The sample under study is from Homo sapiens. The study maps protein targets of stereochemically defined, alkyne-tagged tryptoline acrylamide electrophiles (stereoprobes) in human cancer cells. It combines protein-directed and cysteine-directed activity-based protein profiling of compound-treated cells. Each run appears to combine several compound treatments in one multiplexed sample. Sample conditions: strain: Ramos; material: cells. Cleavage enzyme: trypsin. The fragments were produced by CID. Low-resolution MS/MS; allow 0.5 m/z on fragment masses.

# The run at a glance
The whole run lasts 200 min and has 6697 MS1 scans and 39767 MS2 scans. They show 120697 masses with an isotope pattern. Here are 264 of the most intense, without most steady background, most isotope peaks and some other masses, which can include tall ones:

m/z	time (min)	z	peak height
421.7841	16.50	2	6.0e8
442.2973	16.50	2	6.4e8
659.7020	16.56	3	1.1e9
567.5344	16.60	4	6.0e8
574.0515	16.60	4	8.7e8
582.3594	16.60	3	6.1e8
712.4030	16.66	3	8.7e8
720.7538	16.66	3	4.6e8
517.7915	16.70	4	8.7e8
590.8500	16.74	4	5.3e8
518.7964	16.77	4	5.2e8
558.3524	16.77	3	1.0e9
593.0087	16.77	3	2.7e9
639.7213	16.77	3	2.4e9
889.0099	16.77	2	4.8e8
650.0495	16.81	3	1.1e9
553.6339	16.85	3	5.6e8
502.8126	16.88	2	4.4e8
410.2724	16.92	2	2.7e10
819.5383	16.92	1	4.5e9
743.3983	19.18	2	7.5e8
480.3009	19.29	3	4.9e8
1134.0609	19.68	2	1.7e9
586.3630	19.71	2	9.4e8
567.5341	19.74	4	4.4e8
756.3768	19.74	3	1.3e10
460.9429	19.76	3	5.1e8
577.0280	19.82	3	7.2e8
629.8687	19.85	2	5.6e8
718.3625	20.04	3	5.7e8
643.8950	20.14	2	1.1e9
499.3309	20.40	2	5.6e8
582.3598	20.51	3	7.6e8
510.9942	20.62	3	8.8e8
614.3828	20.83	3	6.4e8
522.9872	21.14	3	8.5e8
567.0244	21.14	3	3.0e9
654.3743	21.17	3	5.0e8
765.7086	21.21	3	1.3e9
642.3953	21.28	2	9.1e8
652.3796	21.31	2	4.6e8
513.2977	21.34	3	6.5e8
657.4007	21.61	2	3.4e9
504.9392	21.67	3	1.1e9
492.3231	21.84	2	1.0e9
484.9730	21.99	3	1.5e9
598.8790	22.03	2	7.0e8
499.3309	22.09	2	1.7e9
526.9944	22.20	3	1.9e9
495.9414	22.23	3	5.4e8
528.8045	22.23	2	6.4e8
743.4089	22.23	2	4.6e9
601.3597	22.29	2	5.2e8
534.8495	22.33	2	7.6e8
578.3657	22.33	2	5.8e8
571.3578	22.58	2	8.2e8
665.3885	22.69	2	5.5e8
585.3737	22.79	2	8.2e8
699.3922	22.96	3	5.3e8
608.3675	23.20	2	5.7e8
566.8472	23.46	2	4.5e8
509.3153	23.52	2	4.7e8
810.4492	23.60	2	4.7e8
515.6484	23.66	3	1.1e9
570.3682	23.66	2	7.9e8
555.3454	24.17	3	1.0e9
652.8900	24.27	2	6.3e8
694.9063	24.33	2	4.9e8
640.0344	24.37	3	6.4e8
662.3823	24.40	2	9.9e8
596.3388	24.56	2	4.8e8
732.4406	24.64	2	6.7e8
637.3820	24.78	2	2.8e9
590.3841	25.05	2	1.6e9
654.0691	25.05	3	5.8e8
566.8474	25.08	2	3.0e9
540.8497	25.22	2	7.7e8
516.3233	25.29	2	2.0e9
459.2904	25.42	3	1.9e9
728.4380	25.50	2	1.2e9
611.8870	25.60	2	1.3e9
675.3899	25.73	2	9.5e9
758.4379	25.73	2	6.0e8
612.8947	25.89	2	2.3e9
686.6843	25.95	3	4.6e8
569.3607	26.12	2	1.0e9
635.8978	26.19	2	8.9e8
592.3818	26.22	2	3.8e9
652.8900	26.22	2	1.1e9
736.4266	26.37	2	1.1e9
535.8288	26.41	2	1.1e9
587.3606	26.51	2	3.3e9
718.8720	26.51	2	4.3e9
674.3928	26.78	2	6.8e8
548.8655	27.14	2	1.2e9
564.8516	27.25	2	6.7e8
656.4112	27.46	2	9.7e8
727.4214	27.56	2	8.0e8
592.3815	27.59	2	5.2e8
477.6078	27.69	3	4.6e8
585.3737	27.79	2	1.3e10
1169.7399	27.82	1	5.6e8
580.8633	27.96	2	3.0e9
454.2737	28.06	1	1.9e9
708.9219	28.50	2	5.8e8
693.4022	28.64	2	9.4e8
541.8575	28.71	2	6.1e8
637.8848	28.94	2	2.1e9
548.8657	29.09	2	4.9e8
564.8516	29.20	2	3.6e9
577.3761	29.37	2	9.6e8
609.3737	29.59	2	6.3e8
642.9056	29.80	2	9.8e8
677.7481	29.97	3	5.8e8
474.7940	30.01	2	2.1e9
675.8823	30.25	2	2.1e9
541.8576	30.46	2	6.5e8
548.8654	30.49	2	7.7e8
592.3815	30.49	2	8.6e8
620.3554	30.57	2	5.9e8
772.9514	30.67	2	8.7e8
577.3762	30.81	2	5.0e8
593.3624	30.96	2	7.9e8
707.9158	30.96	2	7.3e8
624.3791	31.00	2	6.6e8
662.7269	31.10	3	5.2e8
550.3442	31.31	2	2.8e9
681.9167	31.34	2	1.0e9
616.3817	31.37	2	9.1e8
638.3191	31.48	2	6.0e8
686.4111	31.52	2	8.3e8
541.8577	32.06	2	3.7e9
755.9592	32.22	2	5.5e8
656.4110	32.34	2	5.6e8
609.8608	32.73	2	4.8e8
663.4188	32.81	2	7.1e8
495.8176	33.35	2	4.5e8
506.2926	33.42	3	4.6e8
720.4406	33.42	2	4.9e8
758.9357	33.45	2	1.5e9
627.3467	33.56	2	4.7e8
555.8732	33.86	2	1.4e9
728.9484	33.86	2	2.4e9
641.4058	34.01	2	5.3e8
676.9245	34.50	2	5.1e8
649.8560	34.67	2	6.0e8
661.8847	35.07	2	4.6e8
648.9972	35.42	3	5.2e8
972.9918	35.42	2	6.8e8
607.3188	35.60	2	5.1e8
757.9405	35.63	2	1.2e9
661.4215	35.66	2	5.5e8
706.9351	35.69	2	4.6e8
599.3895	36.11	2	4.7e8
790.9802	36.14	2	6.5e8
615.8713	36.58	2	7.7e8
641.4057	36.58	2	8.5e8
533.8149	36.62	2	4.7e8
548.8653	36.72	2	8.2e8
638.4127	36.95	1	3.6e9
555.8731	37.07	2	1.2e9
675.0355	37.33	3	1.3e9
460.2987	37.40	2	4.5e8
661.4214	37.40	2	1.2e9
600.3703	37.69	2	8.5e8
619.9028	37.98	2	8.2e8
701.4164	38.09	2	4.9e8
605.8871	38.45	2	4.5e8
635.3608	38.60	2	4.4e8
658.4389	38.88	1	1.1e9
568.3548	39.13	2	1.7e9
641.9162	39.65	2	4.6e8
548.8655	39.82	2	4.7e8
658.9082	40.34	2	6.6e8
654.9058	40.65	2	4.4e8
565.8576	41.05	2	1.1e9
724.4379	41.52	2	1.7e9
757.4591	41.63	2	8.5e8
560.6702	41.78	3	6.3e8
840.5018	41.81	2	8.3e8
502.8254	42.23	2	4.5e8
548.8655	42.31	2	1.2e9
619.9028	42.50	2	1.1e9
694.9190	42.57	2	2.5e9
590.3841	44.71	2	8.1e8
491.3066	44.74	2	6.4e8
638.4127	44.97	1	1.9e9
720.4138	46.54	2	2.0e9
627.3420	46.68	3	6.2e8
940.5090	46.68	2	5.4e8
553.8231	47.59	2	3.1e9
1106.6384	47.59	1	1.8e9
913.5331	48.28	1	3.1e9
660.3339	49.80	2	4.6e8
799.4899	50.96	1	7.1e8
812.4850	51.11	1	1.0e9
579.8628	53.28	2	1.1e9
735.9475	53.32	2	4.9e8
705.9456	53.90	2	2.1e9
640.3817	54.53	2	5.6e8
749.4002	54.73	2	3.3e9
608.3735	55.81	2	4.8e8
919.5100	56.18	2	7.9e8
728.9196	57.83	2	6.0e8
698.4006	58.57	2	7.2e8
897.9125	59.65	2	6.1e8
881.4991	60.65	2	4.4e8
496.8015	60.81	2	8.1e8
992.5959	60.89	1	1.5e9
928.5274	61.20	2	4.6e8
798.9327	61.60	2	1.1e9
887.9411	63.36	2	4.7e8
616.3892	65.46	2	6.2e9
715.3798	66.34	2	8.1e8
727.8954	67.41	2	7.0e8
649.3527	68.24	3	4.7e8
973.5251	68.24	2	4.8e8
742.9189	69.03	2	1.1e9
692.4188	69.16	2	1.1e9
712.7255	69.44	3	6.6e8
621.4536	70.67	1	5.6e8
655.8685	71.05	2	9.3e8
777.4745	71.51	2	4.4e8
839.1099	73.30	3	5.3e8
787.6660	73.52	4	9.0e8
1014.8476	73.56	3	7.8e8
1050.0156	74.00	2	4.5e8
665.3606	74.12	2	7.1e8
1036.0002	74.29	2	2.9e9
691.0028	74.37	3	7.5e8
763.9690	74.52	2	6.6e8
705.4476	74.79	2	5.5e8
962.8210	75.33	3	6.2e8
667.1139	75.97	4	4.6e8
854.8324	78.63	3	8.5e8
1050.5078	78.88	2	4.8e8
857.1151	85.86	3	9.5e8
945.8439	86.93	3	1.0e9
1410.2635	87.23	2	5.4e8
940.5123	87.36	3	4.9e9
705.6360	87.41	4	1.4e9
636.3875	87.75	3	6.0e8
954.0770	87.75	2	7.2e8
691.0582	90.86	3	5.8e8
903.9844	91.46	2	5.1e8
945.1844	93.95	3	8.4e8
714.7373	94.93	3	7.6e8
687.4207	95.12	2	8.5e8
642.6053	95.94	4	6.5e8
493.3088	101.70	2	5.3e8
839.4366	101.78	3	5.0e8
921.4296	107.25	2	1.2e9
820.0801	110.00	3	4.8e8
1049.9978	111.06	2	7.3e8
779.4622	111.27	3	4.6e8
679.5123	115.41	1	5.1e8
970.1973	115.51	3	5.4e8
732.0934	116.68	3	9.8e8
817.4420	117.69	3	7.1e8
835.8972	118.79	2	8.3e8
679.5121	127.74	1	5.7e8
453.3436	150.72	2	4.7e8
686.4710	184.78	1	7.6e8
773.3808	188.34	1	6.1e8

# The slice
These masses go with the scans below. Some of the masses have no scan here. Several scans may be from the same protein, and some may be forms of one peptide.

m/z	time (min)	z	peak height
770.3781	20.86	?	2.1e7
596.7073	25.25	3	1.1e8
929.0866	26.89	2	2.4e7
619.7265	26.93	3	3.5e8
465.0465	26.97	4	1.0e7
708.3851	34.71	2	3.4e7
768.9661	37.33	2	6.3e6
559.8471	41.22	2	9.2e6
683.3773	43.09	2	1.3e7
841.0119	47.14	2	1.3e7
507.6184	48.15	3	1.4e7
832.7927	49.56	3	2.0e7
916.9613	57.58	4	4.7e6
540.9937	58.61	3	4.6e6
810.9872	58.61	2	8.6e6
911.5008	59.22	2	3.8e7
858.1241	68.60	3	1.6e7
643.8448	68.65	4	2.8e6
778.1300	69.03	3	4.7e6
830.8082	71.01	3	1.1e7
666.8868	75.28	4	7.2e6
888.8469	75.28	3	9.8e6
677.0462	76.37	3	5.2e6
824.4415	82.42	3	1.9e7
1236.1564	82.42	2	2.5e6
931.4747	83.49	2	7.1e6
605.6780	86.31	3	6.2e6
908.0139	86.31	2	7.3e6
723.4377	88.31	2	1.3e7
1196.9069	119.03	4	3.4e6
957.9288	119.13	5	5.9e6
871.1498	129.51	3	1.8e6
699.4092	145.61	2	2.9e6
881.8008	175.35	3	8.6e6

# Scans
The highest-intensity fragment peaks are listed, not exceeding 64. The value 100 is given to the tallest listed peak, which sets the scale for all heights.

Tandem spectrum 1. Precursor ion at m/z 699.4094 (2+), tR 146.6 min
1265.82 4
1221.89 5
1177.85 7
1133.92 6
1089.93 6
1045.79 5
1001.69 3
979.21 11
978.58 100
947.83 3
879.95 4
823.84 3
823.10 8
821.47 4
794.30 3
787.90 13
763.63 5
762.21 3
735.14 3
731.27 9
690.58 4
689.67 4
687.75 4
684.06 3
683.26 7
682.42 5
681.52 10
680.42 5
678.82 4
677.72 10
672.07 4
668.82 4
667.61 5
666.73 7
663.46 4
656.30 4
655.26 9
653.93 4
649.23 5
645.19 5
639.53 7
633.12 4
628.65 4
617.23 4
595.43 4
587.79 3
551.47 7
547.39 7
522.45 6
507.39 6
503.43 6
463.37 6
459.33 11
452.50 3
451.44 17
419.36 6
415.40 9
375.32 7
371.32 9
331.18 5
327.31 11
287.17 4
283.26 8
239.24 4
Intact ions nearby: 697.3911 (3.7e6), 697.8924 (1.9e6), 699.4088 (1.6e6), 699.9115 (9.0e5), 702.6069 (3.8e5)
Ion assignments: no assignments
Proposed sequence: no confident match

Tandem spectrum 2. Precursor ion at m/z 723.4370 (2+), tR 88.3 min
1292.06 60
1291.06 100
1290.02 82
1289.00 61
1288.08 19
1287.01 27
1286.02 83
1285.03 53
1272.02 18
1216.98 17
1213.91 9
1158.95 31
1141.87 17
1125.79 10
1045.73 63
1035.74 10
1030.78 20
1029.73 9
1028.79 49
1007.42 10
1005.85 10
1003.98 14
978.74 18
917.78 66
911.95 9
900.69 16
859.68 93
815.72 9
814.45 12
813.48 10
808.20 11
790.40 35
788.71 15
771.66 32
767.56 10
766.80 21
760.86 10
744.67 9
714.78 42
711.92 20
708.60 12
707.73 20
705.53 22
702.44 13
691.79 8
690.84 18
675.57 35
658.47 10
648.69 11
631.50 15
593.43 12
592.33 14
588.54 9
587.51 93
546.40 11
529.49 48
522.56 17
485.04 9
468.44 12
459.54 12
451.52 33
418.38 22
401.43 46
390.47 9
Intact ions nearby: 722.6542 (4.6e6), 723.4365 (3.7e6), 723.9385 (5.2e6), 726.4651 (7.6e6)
Ion assignments: y4 at 529.49, y6 at 771.66, y7 at 900.69, y8 at 1028.79, b1 at 418.38, b2 at 546.40, b3 at 675.57, b4 at 788.71, b5 at 917.78, b6 at 1030.78, b7 at 1158.95, b8 at 1272.02, b7-17 at 1141.87, a1 at 390.47, y5 or b3-17 at 658.47, prec-18^2 at 714.78, y8 isotope at 1029.73
Proposed sequence: (tmtpro)-LQELELQLR
Probability: 99%
Protein: Zinc finger protein 292 (ZNF292, O60281)

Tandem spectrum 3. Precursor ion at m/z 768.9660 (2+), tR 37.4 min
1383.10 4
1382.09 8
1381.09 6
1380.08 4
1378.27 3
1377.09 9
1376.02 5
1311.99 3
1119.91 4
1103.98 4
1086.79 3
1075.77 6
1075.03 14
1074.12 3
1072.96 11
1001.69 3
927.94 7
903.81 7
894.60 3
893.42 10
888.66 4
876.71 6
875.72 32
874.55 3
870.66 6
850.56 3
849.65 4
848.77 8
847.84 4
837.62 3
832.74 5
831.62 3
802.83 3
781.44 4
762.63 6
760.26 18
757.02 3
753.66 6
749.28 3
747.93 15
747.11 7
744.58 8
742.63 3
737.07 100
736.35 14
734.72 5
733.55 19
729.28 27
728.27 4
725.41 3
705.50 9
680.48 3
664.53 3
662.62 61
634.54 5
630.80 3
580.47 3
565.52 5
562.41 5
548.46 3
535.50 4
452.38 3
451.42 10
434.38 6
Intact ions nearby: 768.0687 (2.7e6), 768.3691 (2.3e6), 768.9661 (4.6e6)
Ion assignments: y1 at 451.42, y2 at 565.52, y3 at 662.62, y5 at 832.74, y6 at 903.81, b2 at 535.50, b3 at 634.54, b4 at 705.50, b5 at 762.63, b6 at 875.72, y2-17 at 548.46, b5-18 at 744.58, prec-18^2 at 760.26, b6 isotope at 876.71
Proposed sequence: (tmtpro)-ETVAGIPNK(tmtpro)
Probability: 99%
Protein: AT-rich interactive domain-containing protein 2 (ARID2, Q68CP9)

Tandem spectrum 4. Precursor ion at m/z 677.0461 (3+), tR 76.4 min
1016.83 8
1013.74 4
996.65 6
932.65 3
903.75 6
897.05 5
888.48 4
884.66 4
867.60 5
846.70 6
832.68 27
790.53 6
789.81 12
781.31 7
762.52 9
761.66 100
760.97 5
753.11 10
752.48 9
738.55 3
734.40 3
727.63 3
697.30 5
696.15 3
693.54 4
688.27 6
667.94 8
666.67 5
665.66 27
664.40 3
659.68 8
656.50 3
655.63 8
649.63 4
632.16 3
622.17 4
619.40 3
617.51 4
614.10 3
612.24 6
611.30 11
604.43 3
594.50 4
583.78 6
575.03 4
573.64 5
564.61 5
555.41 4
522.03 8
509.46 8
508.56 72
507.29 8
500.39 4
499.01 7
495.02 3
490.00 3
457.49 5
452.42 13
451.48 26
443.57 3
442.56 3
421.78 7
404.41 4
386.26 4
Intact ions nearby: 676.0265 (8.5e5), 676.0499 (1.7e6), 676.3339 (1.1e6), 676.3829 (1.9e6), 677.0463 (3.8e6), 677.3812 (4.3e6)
Ion assignments: y1 at 451.48, y2 at 508.56, y3 at 655.63, y5 at 884.66, y6 at 1013.74, b1 at 404.41, b3 at 604.43, b5 at 846.70, b6 at 903.75, b7 at 1016.83, b11^2 at 761.66, b11-18^2 or y4-17 at 752.48, y2 isotope at 509.46
Proposed sequence: (tmtpro)-VSLNQGIEDNFGK(tmtpro)
Probability: 99%
Protein: Zinc finger protein 292 (ZNF292, O60281)

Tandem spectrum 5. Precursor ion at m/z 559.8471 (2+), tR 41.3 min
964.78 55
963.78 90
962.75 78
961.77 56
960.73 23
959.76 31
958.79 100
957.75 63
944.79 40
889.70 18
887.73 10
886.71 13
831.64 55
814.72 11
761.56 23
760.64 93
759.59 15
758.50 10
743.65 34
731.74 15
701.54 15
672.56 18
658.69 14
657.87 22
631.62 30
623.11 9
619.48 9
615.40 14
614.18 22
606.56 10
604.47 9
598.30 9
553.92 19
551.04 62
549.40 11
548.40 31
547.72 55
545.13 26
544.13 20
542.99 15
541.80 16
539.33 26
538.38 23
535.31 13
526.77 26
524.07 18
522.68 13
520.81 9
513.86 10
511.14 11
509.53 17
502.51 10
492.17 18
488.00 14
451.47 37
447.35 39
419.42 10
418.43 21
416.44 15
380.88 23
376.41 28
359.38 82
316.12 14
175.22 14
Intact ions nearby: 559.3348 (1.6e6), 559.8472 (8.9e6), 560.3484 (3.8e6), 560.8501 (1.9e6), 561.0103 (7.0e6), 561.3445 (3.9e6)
Ion assignments: y1 at 175.22, y3 at 359.38, y6 at 672.56, y7 at 743.65, b1 at 376.41, b2 at 447.35, b4 at 631.62, b5 at 760.64, b6 at 831.64, b7 at 944.79, prec-18^2 at 551.04, b5 isotope at 761.56
Proposed sequence: (tmtpro)-AALAEALR
Probability: 98%
Protein: Echinoderm microtubule-associated protein-like 3 (EML3, Q32P44)

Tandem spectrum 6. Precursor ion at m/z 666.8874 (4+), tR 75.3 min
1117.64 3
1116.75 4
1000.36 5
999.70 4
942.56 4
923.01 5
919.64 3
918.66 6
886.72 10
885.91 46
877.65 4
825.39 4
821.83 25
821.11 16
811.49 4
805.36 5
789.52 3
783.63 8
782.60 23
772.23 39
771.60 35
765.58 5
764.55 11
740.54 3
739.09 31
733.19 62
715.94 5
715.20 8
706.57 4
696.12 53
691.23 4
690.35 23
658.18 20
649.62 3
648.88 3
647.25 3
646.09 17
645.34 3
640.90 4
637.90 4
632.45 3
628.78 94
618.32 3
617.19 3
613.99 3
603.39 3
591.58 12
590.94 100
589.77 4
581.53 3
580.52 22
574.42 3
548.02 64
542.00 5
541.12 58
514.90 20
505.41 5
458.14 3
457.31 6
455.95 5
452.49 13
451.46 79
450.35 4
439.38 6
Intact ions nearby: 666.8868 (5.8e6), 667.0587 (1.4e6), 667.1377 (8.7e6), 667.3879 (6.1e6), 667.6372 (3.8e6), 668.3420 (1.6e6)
Ion assignments: y1 at 451.46, y2 at 580.52, y4 at 782.60, y10^2 at 696.12, b3 at 574.42, b8^2 at 541.12, b12^2 at 715.20, b13^2 at 771.60, b14^2 at 821.11, b15^2 at 885.91, b17^2 at 999.70, y4-18 at 764.55, y1 isotope at 452.49, y2 isotope at 581.53, y4 isotope at 783.63
Proposed sequence: (tmtpro)-AVVAQHVAPPPGIVEIDSEK(tmtpro)
Probability: 99%
Protein: AT-rich interactive domain-containing protein 2 (ARID2, Q68CP9)

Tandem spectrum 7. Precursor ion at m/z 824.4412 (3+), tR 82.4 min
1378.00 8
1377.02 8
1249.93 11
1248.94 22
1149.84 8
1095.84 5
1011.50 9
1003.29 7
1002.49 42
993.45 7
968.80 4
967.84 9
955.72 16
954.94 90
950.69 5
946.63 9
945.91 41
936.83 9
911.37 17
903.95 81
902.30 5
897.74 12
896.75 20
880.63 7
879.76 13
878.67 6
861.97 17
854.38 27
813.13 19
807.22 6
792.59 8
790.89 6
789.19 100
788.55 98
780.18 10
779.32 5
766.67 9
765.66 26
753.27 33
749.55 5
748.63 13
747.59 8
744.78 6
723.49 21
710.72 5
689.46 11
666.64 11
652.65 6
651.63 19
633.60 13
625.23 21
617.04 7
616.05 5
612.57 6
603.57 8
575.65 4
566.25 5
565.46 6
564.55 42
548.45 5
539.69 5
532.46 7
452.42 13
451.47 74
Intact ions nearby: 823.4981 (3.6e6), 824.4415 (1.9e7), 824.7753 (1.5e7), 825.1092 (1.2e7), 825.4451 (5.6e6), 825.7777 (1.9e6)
Ion assignments: y1 at 451.47, y2 at 564.55, y3 at 651.63, y4 at 765.66, y5 at 896.75, y6 at 967.84, y7 at 1095.84, y7^2 at 548.45, y8^2 at 612.57, b2 at 532.46, b3 at 633.60, b8 at 1149.84, b8^2 at 575.65, b9 at 1248.94, b9^2 at 625.23, b11^2 at 753.27, b12^2 at 788.55, b13^2 at 854.38, b15^2 at 954.94, b16^2 at 1011.50, y4-18 at 747.59, y4-17 at 748.63, y5-17 at 879.76, y6-17 at 950.69, y8-18^2 at 603.57, b9-18^2 at 616.05, b14-18^2 at 902.30, b15-18^2 at 945.91, b16-18^2 at 1002.49, b14^2 or y14-18^2 at 911.37, y1 isotope at 452.42, y2 isotope at 565.46, y3 isotope at 652.65, y4-17 isotope at 749.55, y4 isotope at 766.67, y5-17 isotope at 880.63, y5 isotope at 897.74, y6 isotope at 968.80, b9 isotope at 1249.93
Proposed sequence: (tmtpro)-NITGTDDQVQQAMNSLK(tmtpro)
Probability: 99%
Protein: Pseudouridylate synthase 7 homolog (PUS7, Q96PZ0)

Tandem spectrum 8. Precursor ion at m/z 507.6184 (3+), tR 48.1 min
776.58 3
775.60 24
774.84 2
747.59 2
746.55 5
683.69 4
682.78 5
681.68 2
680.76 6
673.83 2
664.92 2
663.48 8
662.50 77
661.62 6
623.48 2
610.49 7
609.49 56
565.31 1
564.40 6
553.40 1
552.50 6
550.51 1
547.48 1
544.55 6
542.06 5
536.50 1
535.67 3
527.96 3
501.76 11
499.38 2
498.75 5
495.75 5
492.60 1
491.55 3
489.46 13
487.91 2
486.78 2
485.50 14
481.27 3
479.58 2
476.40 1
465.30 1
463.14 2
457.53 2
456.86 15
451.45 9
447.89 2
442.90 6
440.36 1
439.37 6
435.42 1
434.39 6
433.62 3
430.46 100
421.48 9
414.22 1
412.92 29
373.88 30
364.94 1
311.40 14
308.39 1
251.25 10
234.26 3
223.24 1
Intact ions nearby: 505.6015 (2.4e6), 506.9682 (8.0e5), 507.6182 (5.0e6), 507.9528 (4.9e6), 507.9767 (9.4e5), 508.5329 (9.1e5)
Ion assignments: y3 at 439.37, y4 at 552.50, y5 at 609.49, y6 at 746.55, y6^2 at 373.88, y7^2 at 430.46, y9^2 at 544.55, b1 at 434.39, b3 at 662.50, b4 at 775.60, b5^2 at 456.86, b6^2 at 485.50, b7^2 at 542.06, b8^2 at 623.48, y7-18^2 or y3-18 at 421.48, prec-18^3 at 501.76, b1 isotope at 435.42, y3 isotope at 440.36, y4 isotope at 553.40, y5 isotope at 610.49, b3 isotope at 663.48, b4 isotope at 776.58
Proposed sequence: (tmtpro)-ELDLHGLYTR
Probability: 99%
Protein: AT-rich interactive domain-containing protein 2 (ARID2, Q68CP9)

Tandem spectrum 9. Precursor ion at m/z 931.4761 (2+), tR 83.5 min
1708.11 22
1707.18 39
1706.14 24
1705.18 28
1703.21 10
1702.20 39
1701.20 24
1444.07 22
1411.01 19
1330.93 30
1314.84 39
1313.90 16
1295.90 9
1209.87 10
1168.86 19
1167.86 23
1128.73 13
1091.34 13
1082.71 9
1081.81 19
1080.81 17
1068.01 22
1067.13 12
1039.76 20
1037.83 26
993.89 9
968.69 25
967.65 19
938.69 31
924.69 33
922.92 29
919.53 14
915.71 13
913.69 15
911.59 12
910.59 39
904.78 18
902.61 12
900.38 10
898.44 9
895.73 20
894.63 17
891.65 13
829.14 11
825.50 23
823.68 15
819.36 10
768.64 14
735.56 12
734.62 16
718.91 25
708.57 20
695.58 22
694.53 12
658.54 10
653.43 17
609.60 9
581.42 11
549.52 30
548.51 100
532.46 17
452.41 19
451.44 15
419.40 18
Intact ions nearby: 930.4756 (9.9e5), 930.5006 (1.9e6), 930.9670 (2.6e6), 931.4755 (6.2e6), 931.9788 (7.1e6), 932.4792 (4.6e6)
Ion assignments: y3 at 452.41, y4 at 581.42, y5 at 694.53, y6 at 825.50, y7 at 924.69, y8 at 1039.76, y9 at 1167.86, y10 at 1330.93, y11 at 1444.07, b1 at 419.40, b2 at 532.46, b3 at 695.58, b4 at 823.68, b5 at 938.69, b6 at 1037.83, b9 at 1411.01, y10-17 at 1313.90, prec-18^2 at 922.92
Proposed sequence: (tmtpro)-NLYQDVMLENYR
Probability: 99%
Protein: Zinc finger protein 267 (ZNF267, Q14586)

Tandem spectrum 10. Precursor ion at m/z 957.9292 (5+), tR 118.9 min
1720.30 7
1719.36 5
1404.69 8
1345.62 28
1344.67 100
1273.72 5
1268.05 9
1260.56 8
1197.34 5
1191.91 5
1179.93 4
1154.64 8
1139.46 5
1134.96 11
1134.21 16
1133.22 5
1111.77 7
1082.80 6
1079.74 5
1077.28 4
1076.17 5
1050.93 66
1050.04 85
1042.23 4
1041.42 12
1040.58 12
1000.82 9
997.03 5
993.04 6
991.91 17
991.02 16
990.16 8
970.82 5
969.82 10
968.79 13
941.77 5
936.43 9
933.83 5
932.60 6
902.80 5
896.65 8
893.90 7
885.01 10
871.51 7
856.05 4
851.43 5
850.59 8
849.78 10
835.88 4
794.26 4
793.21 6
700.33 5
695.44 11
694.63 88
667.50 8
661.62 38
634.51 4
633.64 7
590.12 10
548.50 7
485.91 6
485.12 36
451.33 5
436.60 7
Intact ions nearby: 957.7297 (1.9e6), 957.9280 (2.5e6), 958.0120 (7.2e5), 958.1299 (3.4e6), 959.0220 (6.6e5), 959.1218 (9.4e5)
Ion assignments: y1 at 451.33, y2 at 548.50, y5 at 871.51, y6 at 968.79, y6^2 at 485.12, y8^2 at 590.12, b12^2 at 849.78, b16^2 at 1050.04, y17^2 or b16-18^2 at 1040.58, b23-18^2 or b23-17^2 at 1344.67
Proposed sequence: (tmtpro)-EVEQPRPQDSNLSLTVPAPTVAATPQLVTSSSPLPPPEPK(tmtpro) with an M+2 precursor
Probability: 40%
Runners-up: (tmtpro)-EVEQPRPQDSN(deam)LSLTVPAPTVAATPQLVTSSSPLPPPEPK(tmtpro) with an M+1 precursor (prob. 30%); (tmtpro)-EVEQPRPQ(deam)DSNLSLTVPAPTVAATPQLVTSSSPLPPPEPK(tmtpro) with an M+1 precursor (prob. 5%)
Protein: Histone lysine demethylase PHF8 (PHF8, Q9UPP1), if the peptide is right

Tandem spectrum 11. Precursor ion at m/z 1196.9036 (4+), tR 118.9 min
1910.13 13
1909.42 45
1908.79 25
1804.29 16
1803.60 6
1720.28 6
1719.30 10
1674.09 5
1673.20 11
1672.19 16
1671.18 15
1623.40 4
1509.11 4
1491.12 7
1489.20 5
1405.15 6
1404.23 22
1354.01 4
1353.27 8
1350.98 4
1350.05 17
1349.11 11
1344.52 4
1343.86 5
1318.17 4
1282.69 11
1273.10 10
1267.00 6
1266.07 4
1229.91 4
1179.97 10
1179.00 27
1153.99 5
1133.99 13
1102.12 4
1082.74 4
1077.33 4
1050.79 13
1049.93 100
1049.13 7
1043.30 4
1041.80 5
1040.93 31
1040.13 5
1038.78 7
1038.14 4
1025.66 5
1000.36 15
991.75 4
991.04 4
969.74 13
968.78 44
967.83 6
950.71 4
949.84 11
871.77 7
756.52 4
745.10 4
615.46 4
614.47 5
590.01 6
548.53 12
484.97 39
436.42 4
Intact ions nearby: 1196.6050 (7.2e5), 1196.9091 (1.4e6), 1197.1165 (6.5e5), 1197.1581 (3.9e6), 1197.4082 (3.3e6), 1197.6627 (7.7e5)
Ion assignments: y2 at 548.53, y5 at 871.77, y5^2 at 436.42, y6 at 968.78, y6^2 at 484.97, y8 at 1179.00, y8^2 at 590.01, y9 at 1266.07, y24^2 at 1343.86, b16^2 at 1049.93, b21^2 at 1282.69, b23^2 at 1354.01, b24^2 at 1404.23, b32^2 at 1804.29, b34^2 at 1909.42, y4-18 at 756.52, b6-18 at 1025.66, y6 isotope at 969.74, y8 isotope at 1179.97
Proposed sequence: (tmtpro)-EVEQPRPQDSN(deam)LSLTVPAPTVAATPQLVTSSSPLPPPEPK(tmtpro)
Probability: 50%
Runners-up: (tmtpro)-EVEQPRPQ(deam)DSNLSLTVPAPTVAATPQLVTSSSPLPPPEPK(tmtpro) (prob. 20%); (tmtpro)-EVEQ(deam)PRPQDSNLSLTVPAPTVAATPQLVTSSSPLPPPEPK(tmtpro) (prob. 10%)
Protein: Histone lysine demethylase PHF8 (PHF8, Q9UPP1)

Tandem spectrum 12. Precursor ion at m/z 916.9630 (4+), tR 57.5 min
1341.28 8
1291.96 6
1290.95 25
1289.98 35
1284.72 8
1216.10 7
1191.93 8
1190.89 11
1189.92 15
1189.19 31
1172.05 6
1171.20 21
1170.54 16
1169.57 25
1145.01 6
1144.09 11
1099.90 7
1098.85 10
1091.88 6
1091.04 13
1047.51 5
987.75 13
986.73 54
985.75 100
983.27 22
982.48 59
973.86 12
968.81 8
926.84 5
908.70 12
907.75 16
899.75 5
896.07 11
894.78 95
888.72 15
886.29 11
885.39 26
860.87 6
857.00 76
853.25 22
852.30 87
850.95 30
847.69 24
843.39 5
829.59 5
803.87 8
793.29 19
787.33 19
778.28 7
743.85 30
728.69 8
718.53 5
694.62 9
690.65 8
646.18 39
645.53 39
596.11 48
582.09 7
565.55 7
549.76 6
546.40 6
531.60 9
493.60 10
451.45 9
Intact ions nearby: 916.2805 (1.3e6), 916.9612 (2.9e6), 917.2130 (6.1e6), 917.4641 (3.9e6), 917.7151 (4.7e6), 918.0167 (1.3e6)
Ion assignments: y1 at 451.45, y2 at 565.55, y3 at 728.69, y4 at 888.72, y5 at 985.75, y5^2 at 493.60, y6 at 1098.85, y9^2 at 690.65, y11^2 at 803.87, y15^2 at 1047.51, b8^2 at 596.11, b9 at 1289.98, b11^2 at 743.85, b12^2 at 787.33, b13^2 at 860.87, b15^2 at 982.48, y5-17 at 968.81, b7^2 or b2-17 at 531.60, b3 or b9^2 at 645.53, y5 isotope at 986.73, y6 isotope at 1099.90, b9 isotope at 1290.95
Proposed sequence: (tmtpro)-SRPSEAEEVPVSFDQPPEGSHLPC(cam)YNK(tmtpro)
Probability: 99%
Protein: CapZ-interacting protein (RCSD1, Q6JBY9)

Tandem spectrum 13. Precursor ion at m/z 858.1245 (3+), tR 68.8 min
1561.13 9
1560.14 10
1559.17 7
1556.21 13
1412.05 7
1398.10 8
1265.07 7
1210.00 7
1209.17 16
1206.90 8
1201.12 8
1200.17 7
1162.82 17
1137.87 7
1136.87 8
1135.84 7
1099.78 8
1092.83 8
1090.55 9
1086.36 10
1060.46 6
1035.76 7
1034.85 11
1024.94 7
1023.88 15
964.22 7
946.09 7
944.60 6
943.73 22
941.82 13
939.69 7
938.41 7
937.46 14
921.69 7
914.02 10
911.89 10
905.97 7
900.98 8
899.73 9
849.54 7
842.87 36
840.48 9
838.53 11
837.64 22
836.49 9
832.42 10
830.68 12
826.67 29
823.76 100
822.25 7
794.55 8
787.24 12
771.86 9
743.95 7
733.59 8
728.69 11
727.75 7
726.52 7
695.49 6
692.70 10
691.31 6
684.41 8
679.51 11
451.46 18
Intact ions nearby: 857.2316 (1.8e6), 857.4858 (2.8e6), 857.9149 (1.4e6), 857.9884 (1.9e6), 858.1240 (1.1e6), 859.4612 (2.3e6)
Ion assignments: y1 at 451.46, y3 at 728.69, y6 at 1099.78, y11^2 at 826.67, y13^2 at 911.89, b6 at 921.69, b7 at 1034.85, b8 at 1162.82, b4-18 at 733.59, b7 isotope at 1035.76
Proposed sequence: (tmtpro)-SEETVAIQPDVFSHYNK(tmtpro)
Probability: 90%
Protein: Zinc finger protein 267 (ZNF267, Q14586)

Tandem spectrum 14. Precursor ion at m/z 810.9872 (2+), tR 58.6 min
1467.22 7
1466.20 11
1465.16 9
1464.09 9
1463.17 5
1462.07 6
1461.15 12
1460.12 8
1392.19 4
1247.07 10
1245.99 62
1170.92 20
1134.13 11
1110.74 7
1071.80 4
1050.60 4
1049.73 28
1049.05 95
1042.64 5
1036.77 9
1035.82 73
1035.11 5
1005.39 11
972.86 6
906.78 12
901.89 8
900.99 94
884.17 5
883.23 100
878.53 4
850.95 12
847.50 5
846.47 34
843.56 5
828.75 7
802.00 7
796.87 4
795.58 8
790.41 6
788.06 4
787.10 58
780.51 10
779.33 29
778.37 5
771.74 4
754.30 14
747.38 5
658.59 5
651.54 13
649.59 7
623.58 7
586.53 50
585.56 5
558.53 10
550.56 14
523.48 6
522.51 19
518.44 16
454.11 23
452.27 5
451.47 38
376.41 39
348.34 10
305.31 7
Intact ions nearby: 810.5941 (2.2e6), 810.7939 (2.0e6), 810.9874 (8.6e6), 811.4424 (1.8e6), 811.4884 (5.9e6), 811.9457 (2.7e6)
Ion assignments: y1 at 451.47, y2 at 550.56, y3 at 649.59, y6 at 1035.82, y6^2 at 518.44, y8 at 1245.99, y8^2 at 623.58, b1 at 376.41, b3 at 586.53, b5 at 843.56, b7 at 1071.80, b8 at 1170.92, a1 at 348.34, a3 at 558.53, y1 isotope at 452.27, y6 isotope at 1036.77, y8 isotope at 1247.07
Proposed sequence: (tmtpro)-APIPC(cam)EVVK(tmtpro)
Probability: 99%
Protein: AT-rich interactive domain-containing protein 2 (ARID2, Q68CP9)

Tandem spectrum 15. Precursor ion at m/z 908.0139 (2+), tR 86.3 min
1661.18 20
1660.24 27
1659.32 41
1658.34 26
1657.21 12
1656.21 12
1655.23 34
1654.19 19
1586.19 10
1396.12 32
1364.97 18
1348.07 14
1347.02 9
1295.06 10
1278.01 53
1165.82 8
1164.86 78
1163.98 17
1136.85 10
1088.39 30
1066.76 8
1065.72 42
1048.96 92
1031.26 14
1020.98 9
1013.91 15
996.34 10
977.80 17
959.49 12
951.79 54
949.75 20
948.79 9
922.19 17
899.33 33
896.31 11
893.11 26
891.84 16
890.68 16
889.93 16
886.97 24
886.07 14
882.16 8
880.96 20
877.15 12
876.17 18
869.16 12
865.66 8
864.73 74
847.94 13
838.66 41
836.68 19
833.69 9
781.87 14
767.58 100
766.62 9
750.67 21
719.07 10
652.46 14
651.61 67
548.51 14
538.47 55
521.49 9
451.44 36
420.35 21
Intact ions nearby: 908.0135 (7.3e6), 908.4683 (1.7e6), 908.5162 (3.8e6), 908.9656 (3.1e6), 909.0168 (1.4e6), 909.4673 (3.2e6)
Ion assignments: y1 at 451.44, y2 at 538.47, y3 at 651.61, y4 at 750.67, y5 at 864.73, y6 at 977.80, y7 at 1048.96, y8 at 1163.98, y9 at 1295.06, y10 at 1396.12, b1 at 420.35, b2 at 521.49, b4 at 767.58, b5 at 838.66, b6 at 951.79, b7 at 1065.72, b8 at 1164.86, b9 at 1278.01, b10 at 1364.97, b10-18 at 1347.02, prec-18^2 at 899.33, y5 isotope at 865.66, b7 isotope at 1066.76, b8 isotope at 1165.82
Proposed sequence: (tmtpro)-DTMDAINVLSK(tmtpro)
Probability: 99%
Protein: Pseudouridylate synthase 7 homolog (PUS7, Q96PZ0)

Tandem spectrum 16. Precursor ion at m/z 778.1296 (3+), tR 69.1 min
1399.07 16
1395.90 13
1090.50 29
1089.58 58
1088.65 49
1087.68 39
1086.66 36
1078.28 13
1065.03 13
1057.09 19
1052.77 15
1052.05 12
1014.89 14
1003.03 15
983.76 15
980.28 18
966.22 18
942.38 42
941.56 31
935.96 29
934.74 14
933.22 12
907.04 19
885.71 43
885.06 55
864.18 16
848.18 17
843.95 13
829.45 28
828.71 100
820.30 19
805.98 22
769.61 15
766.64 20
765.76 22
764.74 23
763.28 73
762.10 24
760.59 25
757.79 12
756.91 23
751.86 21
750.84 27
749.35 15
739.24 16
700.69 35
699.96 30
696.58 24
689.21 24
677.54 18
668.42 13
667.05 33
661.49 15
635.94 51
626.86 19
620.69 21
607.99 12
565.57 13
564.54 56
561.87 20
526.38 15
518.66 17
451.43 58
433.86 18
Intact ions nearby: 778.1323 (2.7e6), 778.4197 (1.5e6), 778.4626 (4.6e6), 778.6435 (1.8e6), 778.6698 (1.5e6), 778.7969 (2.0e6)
Ion assignments: y1 at 451.43, y2 at 564.54, y3 at 677.54, y5 at 934.74, y9 at 1395.90, b2^2 at 433.86, b4^2 at 526.38, b5^2 at 561.87, b7^2 at 699.96, b8^2 at 764.74, b9^2 at 828.71, b10^2 at 885.06, b11^2 at 941.56, y2 isotope at 565.57
Proposed sequence: (tmtpro)-K(tmtpro)EANAFEEQLLK(tmtpro)
Probability: 99%
Protein: Mitotic checkpoint serine/threonine-protein kinase BUB1 (BUB1, O43683)

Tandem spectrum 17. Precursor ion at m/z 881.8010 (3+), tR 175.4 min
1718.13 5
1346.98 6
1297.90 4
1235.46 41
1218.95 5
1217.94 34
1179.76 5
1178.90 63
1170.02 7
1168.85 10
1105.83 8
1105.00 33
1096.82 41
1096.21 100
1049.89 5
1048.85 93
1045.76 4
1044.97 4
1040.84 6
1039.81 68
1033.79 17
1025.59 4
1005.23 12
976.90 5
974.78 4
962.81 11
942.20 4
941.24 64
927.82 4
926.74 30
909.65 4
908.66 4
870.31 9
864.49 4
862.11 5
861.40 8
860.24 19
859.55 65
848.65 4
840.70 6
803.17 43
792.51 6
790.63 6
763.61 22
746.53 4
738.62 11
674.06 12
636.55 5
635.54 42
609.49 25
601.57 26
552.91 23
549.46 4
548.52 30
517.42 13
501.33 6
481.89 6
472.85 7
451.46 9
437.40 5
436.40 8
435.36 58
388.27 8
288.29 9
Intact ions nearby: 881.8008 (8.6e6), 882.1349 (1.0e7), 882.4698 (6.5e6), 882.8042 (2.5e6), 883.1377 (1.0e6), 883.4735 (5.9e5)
Ion assignments: y2 at 288.29, y3 at 435.36, y4 at 548.52, y5 at 635.54, y6 at 763.61, y7 at 926.74, y8 at 1039.81, y9 at 1168.85, y10 at 1297.90, b5 at 790.63, b7 at 962.81, b8 at 1033.79, b8^2 at 517.42, b9^2 at 552.91, b10 at 1217.94, b10^2 at 609.49, b11 at 1346.98, b11^2 at 674.06, b12^2 at 738.62, b13^2 at 803.17, b14 at 1718.13, b14^2 at 859.55, b15^2 at 941.24, b16^2 at 1005.23, b17^2 at 1048.85, b19^2 at 1178.90, b20^2 at 1235.46, y6-17 at 746.53, y7-18 at 908.66, b18-18^2 at 1096.21, y3 isotope at 436.40, y4 isotope at 549.46, y5 isotope at 636.55, y8 isotope at 1040.84, y9 isotope at 1170.02, b10 isotope at 1218.95
Proposed sequence: (tmtpro)-LGDAETAAAIEEEIYQSLFLR
Probability: 99%
Protein: MPN domain-containing protein (MPND, Q8N594)

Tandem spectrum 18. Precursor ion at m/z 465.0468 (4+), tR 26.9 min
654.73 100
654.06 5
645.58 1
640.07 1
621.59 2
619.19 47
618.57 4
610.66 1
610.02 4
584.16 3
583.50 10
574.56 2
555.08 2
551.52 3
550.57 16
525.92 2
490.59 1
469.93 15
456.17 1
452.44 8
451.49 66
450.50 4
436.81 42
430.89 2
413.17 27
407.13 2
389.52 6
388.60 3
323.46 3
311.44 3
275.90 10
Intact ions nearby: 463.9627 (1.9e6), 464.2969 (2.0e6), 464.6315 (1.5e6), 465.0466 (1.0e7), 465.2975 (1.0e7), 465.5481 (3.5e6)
Ion assignments: y1 at 451.49, y2 at 550.57, y2^2 at 275.90, y3 at 621.59, y3^2 at 311.44, b5^2 at 583.50, b6^2 at 619.19, b7^2 at 654.73, b6-18^2 at 610.02, y1 isotope at 452.44, y2 isotope at 551.52
Proposed sequence: (tmtpro)-K(tmtpro)LEEGAAVK(tmtpro)
Probability: 99%
Protein: CapZ-interacting protein (RCSD1, Q6JBY9)

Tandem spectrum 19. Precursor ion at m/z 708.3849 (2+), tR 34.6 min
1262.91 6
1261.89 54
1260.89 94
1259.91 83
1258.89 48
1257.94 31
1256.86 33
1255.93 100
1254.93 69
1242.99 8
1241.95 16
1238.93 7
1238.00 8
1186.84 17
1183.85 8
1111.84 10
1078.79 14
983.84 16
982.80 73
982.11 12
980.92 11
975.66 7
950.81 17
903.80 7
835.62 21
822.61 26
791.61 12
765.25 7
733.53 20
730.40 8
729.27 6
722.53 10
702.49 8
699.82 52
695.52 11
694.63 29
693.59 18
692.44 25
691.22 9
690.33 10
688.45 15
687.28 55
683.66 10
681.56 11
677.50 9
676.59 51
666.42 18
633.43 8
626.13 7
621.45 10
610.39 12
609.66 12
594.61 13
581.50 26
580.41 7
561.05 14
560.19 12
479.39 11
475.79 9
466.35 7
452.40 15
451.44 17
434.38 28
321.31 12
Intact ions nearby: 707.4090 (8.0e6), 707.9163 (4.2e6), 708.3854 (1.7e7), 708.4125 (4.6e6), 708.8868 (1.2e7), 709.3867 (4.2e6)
Ion assignments: y3 at 466.35, y5 at 722.53, y6 at 835.62, y7 at 982.80, b1 at 434.38, b2 at 581.50, b3 at 694.63, b4 at 822.61, b5 at 950.81, b6 at 1078.79, b7 at 1241.95, y2-17 at 321.31, b3-18 at 676.59, prec-18^2 at 699.82, b3-18 isotope at 677.50, b3 isotope at 695.52, y7 isotope at 983.84, b7 isotope at 1242.99
Proposed sequence: (tmtpro)-EFLQQQYR
Probability: 99%
Protein: Mitotic checkpoint serine/threonine-protein kinase BUB1 (BUB1, O43683)

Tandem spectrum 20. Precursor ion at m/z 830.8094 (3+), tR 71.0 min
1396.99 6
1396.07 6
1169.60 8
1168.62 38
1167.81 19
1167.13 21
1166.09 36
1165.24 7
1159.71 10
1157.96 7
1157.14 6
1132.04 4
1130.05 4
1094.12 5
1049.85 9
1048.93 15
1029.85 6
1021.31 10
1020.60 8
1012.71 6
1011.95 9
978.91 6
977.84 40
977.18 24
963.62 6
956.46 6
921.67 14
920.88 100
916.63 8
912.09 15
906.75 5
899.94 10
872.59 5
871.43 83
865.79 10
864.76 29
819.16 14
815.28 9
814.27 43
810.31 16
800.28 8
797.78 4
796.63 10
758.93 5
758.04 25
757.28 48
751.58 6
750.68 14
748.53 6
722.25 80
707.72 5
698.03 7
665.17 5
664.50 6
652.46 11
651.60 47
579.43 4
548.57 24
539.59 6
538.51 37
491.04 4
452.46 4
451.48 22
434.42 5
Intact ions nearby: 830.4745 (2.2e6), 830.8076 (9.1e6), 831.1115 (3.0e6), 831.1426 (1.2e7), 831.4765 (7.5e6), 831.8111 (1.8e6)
Against scan 15, this peptide measures about 675.39 Da heavier. Shared peaks include that scan's y1, y2, y3, y4, y5, y6, y7 and y10.
Ion assignments: y1 at 451.48, y2 at 538.51, y3 at 651.60, y4 at 750.68, y5 at 864.76, y6 at 977.84, y7 at 1048.93, y10 at 1396.07, b3^2 at 491.04, b6^2 at 664.50, b7^2 at 722.25, b8^2 at 757.28, b9^2 at 814.27, b10^2 at 871.43, b11^2 at 920.88, b12^2 at 977.18, b8-18^2 at 748.53, b13-18^2 at 1011.95, b4^2 or b2 at 548.57, y1 isotope at 452.46, y2 isotope at 539.59, y3 isotope at 652.46, y4 isotope at 751.58, y5 isotope at 865.79, y6 isotope at 978.91, y7 isotope at 1049.85, y10 isotope at 1396.99
Proposed sequence: (tmtpro)-ENK(tmtpro)DTMDAINVLSK(tmtpro)
Probability: 99%
Protein: Pseudouridylate synthase 7 homolog (PUS7, Q96PZ0)

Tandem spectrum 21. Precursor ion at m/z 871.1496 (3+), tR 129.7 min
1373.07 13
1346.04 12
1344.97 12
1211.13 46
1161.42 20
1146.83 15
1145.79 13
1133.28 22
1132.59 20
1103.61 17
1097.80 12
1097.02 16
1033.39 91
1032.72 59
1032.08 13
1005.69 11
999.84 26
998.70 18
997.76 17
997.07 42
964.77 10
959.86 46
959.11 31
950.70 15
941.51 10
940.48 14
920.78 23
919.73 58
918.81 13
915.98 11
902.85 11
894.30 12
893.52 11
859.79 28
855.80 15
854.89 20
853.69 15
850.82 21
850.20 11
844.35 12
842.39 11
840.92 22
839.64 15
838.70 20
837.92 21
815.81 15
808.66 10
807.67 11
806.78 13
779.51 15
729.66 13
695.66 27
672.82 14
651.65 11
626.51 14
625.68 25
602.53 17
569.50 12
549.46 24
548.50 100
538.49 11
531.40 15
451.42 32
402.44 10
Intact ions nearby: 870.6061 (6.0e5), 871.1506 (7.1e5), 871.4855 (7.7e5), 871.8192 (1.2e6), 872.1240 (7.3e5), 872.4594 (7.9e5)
Ion assignments: y1 at 451.42, y2 at 548.50, y3 at 695.66, b5 at 919.73, b9 at 1373.07, b13^2 at 902.85, b14^2 at 959.11, b15^2 at 1032.72, b6-18 at 998.70, y2 isotope at 549.46, b5 isotope at 920.78
Proposed sequence: (tmtpro)-VC(cam)LEIPQEVSQSELFPK(tmtpro)
Probability: 90%
Protein: Lysine-specific demethylase 4A (KDM4A, O75164)

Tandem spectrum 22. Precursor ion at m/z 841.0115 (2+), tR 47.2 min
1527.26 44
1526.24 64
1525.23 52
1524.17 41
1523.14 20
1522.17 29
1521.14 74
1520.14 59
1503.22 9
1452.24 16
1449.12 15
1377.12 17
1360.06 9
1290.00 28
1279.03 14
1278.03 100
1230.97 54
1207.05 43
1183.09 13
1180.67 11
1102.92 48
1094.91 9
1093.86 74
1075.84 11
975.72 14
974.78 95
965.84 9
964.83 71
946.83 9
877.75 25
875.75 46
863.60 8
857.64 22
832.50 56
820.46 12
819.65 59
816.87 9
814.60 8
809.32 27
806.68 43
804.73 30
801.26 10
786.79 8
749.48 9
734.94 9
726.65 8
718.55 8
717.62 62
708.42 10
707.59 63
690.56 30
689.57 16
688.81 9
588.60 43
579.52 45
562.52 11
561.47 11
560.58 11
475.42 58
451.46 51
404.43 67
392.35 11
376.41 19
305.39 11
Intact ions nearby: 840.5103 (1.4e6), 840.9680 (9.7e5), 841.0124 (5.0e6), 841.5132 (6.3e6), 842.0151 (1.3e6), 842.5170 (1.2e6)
Ion assignments: y1 at 451.46, y2 at 579.52, y3 at 707.59, y4 at 806.68, y5 at 877.75, y6 at 964.83, y7 at 1093.86, y8 at 1207.05, y9 at 1278.03, b1 at 404.43, b2 at 475.42, b3 at 588.60, b4 at 717.62, b5 at 804.73, b6 at 875.75, b7 at 974.78, b8 at 1102.92, b9 at 1230.97, y2-18 at 561.47, y2-17 at 562.52, y3-17 at 690.56, y7-18 at 1075.84, b5-18 at 786.79, b6-18 at 857.64, a1 at 376.41, a3 at 560.58, y3-18 or a4 at 689.57, y6-18 or a7 at 946.83, prec-18^2 at 832.50, y3 isotope at 708.42, b4 isotope at 718.55, y6 isotope at 965.84, b7 isotope at 975.72, y7 isotope at 1094.91, y9 isotope at 1279.03
Proposed sequence: (tmtpro)-VAIESAVQQK(tmtpro)
Probability: 99%
Protein: AT-rich interactive domain-containing protein 2 (ARID2, Q68CP9)

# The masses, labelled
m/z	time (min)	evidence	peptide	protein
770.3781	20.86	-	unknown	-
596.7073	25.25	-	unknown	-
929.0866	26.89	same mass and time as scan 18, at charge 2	(tmtpro)-K(tmtpro)LEEGAAVK(tmtpro)	RCSD1
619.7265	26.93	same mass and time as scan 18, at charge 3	(tmtpro)-K(tmtpro)LEEGAAVK(tmtpro)	RCSD1
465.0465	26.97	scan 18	(tmtpro)-K(tmtpro)LEEGAAVK(tmtpro)	RCSD1
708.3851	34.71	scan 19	(tmtpro)-EFLQQQYR	BUB1
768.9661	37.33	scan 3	(tmtpro)-ETVAGIPNK(tmtpro)	ARID2
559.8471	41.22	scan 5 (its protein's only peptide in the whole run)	(tmtpro)-AALAEALR	EML3 (rests on one peptide)
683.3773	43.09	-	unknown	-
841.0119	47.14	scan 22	(tmtpro)-VAIESAVQQK(tmtpro)	ARID2
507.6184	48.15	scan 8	(tmtpro)-ELDLHGLYTR	ARID2
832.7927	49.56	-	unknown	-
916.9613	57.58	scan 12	(tmtpro)-SRPSEAEEVPVSFDQPPEGSHLPC(cam)YNK(tmtpro)	RCSD1
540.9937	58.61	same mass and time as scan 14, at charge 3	(tmtpro)-APIPC(cam)EVVK(tmtpro)	ARID2
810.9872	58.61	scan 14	(tmtpro)-APIPC(cam)EVVK(tmtpro)	ARID2
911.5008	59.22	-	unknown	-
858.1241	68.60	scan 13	(tmtpro)-SEETVAIQPDVFSHYNK(tmtpro)	ZNF267
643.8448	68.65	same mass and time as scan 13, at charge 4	(tmtpro)-SEETVAIQPDVFSHYNK(tmtpro)	ZNF267
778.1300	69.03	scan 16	(tmtpro)-K(tmtpro)EANAFEEQLLK(tmtpro)	BUB1
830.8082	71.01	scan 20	(tmtpro)-ENK(tmtpro)DTMDAINVLSK(tmtpro)	PUS7
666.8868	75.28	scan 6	(tmtpro)-AVVAQHVAPPPGIVEIDSEK(tmtpro)	ARID2
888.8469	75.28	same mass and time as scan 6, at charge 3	(tmtpro)-AVVAQHVAPPPGIVEIDSEK(tmtpro)	ARID2
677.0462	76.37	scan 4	(tmtpro)-VSLNQGIEDNFGK(tmtpro)	ZNF292
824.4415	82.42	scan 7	(tmtpro)-NITGTDDQVQQAMNSLK(tmtpro)	PUS7
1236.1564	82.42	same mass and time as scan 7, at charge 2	(tmtpro)-NITGTDDQVQQAMNSLK(tmtpro)	PUS7
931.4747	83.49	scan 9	(tmtpro)-NLYQDVMLENYR	ZNF267
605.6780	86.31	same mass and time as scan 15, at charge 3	(tmtpro)-DTMDAINVLSK(tmtpro)	PUS7
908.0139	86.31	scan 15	(tmtpro)-DTMDAINVLSK(tmtpro)	PUS7
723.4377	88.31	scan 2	(tmtpro)-LQELELQLR	ZNF292
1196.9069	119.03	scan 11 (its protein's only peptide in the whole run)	(tmtpro)-EVEQPRPQDSN(deam)LSLTVPAPTVAATPQLVTSSSPLPPPEPK(tmtpro) (site uncertain)	PHF8 (rests on one peptide)
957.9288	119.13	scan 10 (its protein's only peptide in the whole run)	(tmtpro)-EVEQPRPQDSNLSLTVPAPTVAATPQLVTSSSPLPPPEPK(tmtpro) with an M+2 precursor (only a guess)	PHF8, if the peptide is right (rests on one peptide)
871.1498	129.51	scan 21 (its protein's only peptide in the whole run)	(tmtpro)-VC(cam)LEIPQEVSQSELFPK(tmtpro)	KDM4A (rests on one peptide)
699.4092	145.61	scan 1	unknown	-
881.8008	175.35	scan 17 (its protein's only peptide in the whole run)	(tmtpro)-LGDAETAAAIEEEIYQSLFLR	MPND (rests on one peptide)

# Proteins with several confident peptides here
- Scans 2 and 4: 2 peptides of Zinc finger protein 292 (ZNF292, O60281). These scans cover residues 29-37 and 941-953 of its 2723 residues.
- Scans 3, 6, 8, 14 and 22: 5 peptides of AT-rich interactive domain-containing protein 2 (ARID2, Q68CP9). These scans cover residues 44-53, 503-522, 707-715, 1525-1533 and 1568-1577 of its 1835 residues.
- Scans 7, 15 and 20: 3 peptides of Pseudouridylate synthase 7 homolog (PUS7, Q96PZ0). These scans cover residues 265-278 and 351-367 of its 661 residues.
- Scans 9 and 13: 2 peptides of Zinc finger protein 267 (ZNF267, Q14586). These scans cover residues 27-38 and 67-83 of its 743 residues.
- Scans 12 and 18: 2 peptides of CapZ-interacting protein (RCSD1, Q6JBY9). These scans cover residues 132-158 and 338-346 of its 416 residues.
- Scans 16 and 19: 2 peptides of Mitotic checkpoint serine/threonine-protein kinase BUB1 (BUB1, O43683). These scans cover residues 134-141 and 279-290 of its 1085 residues.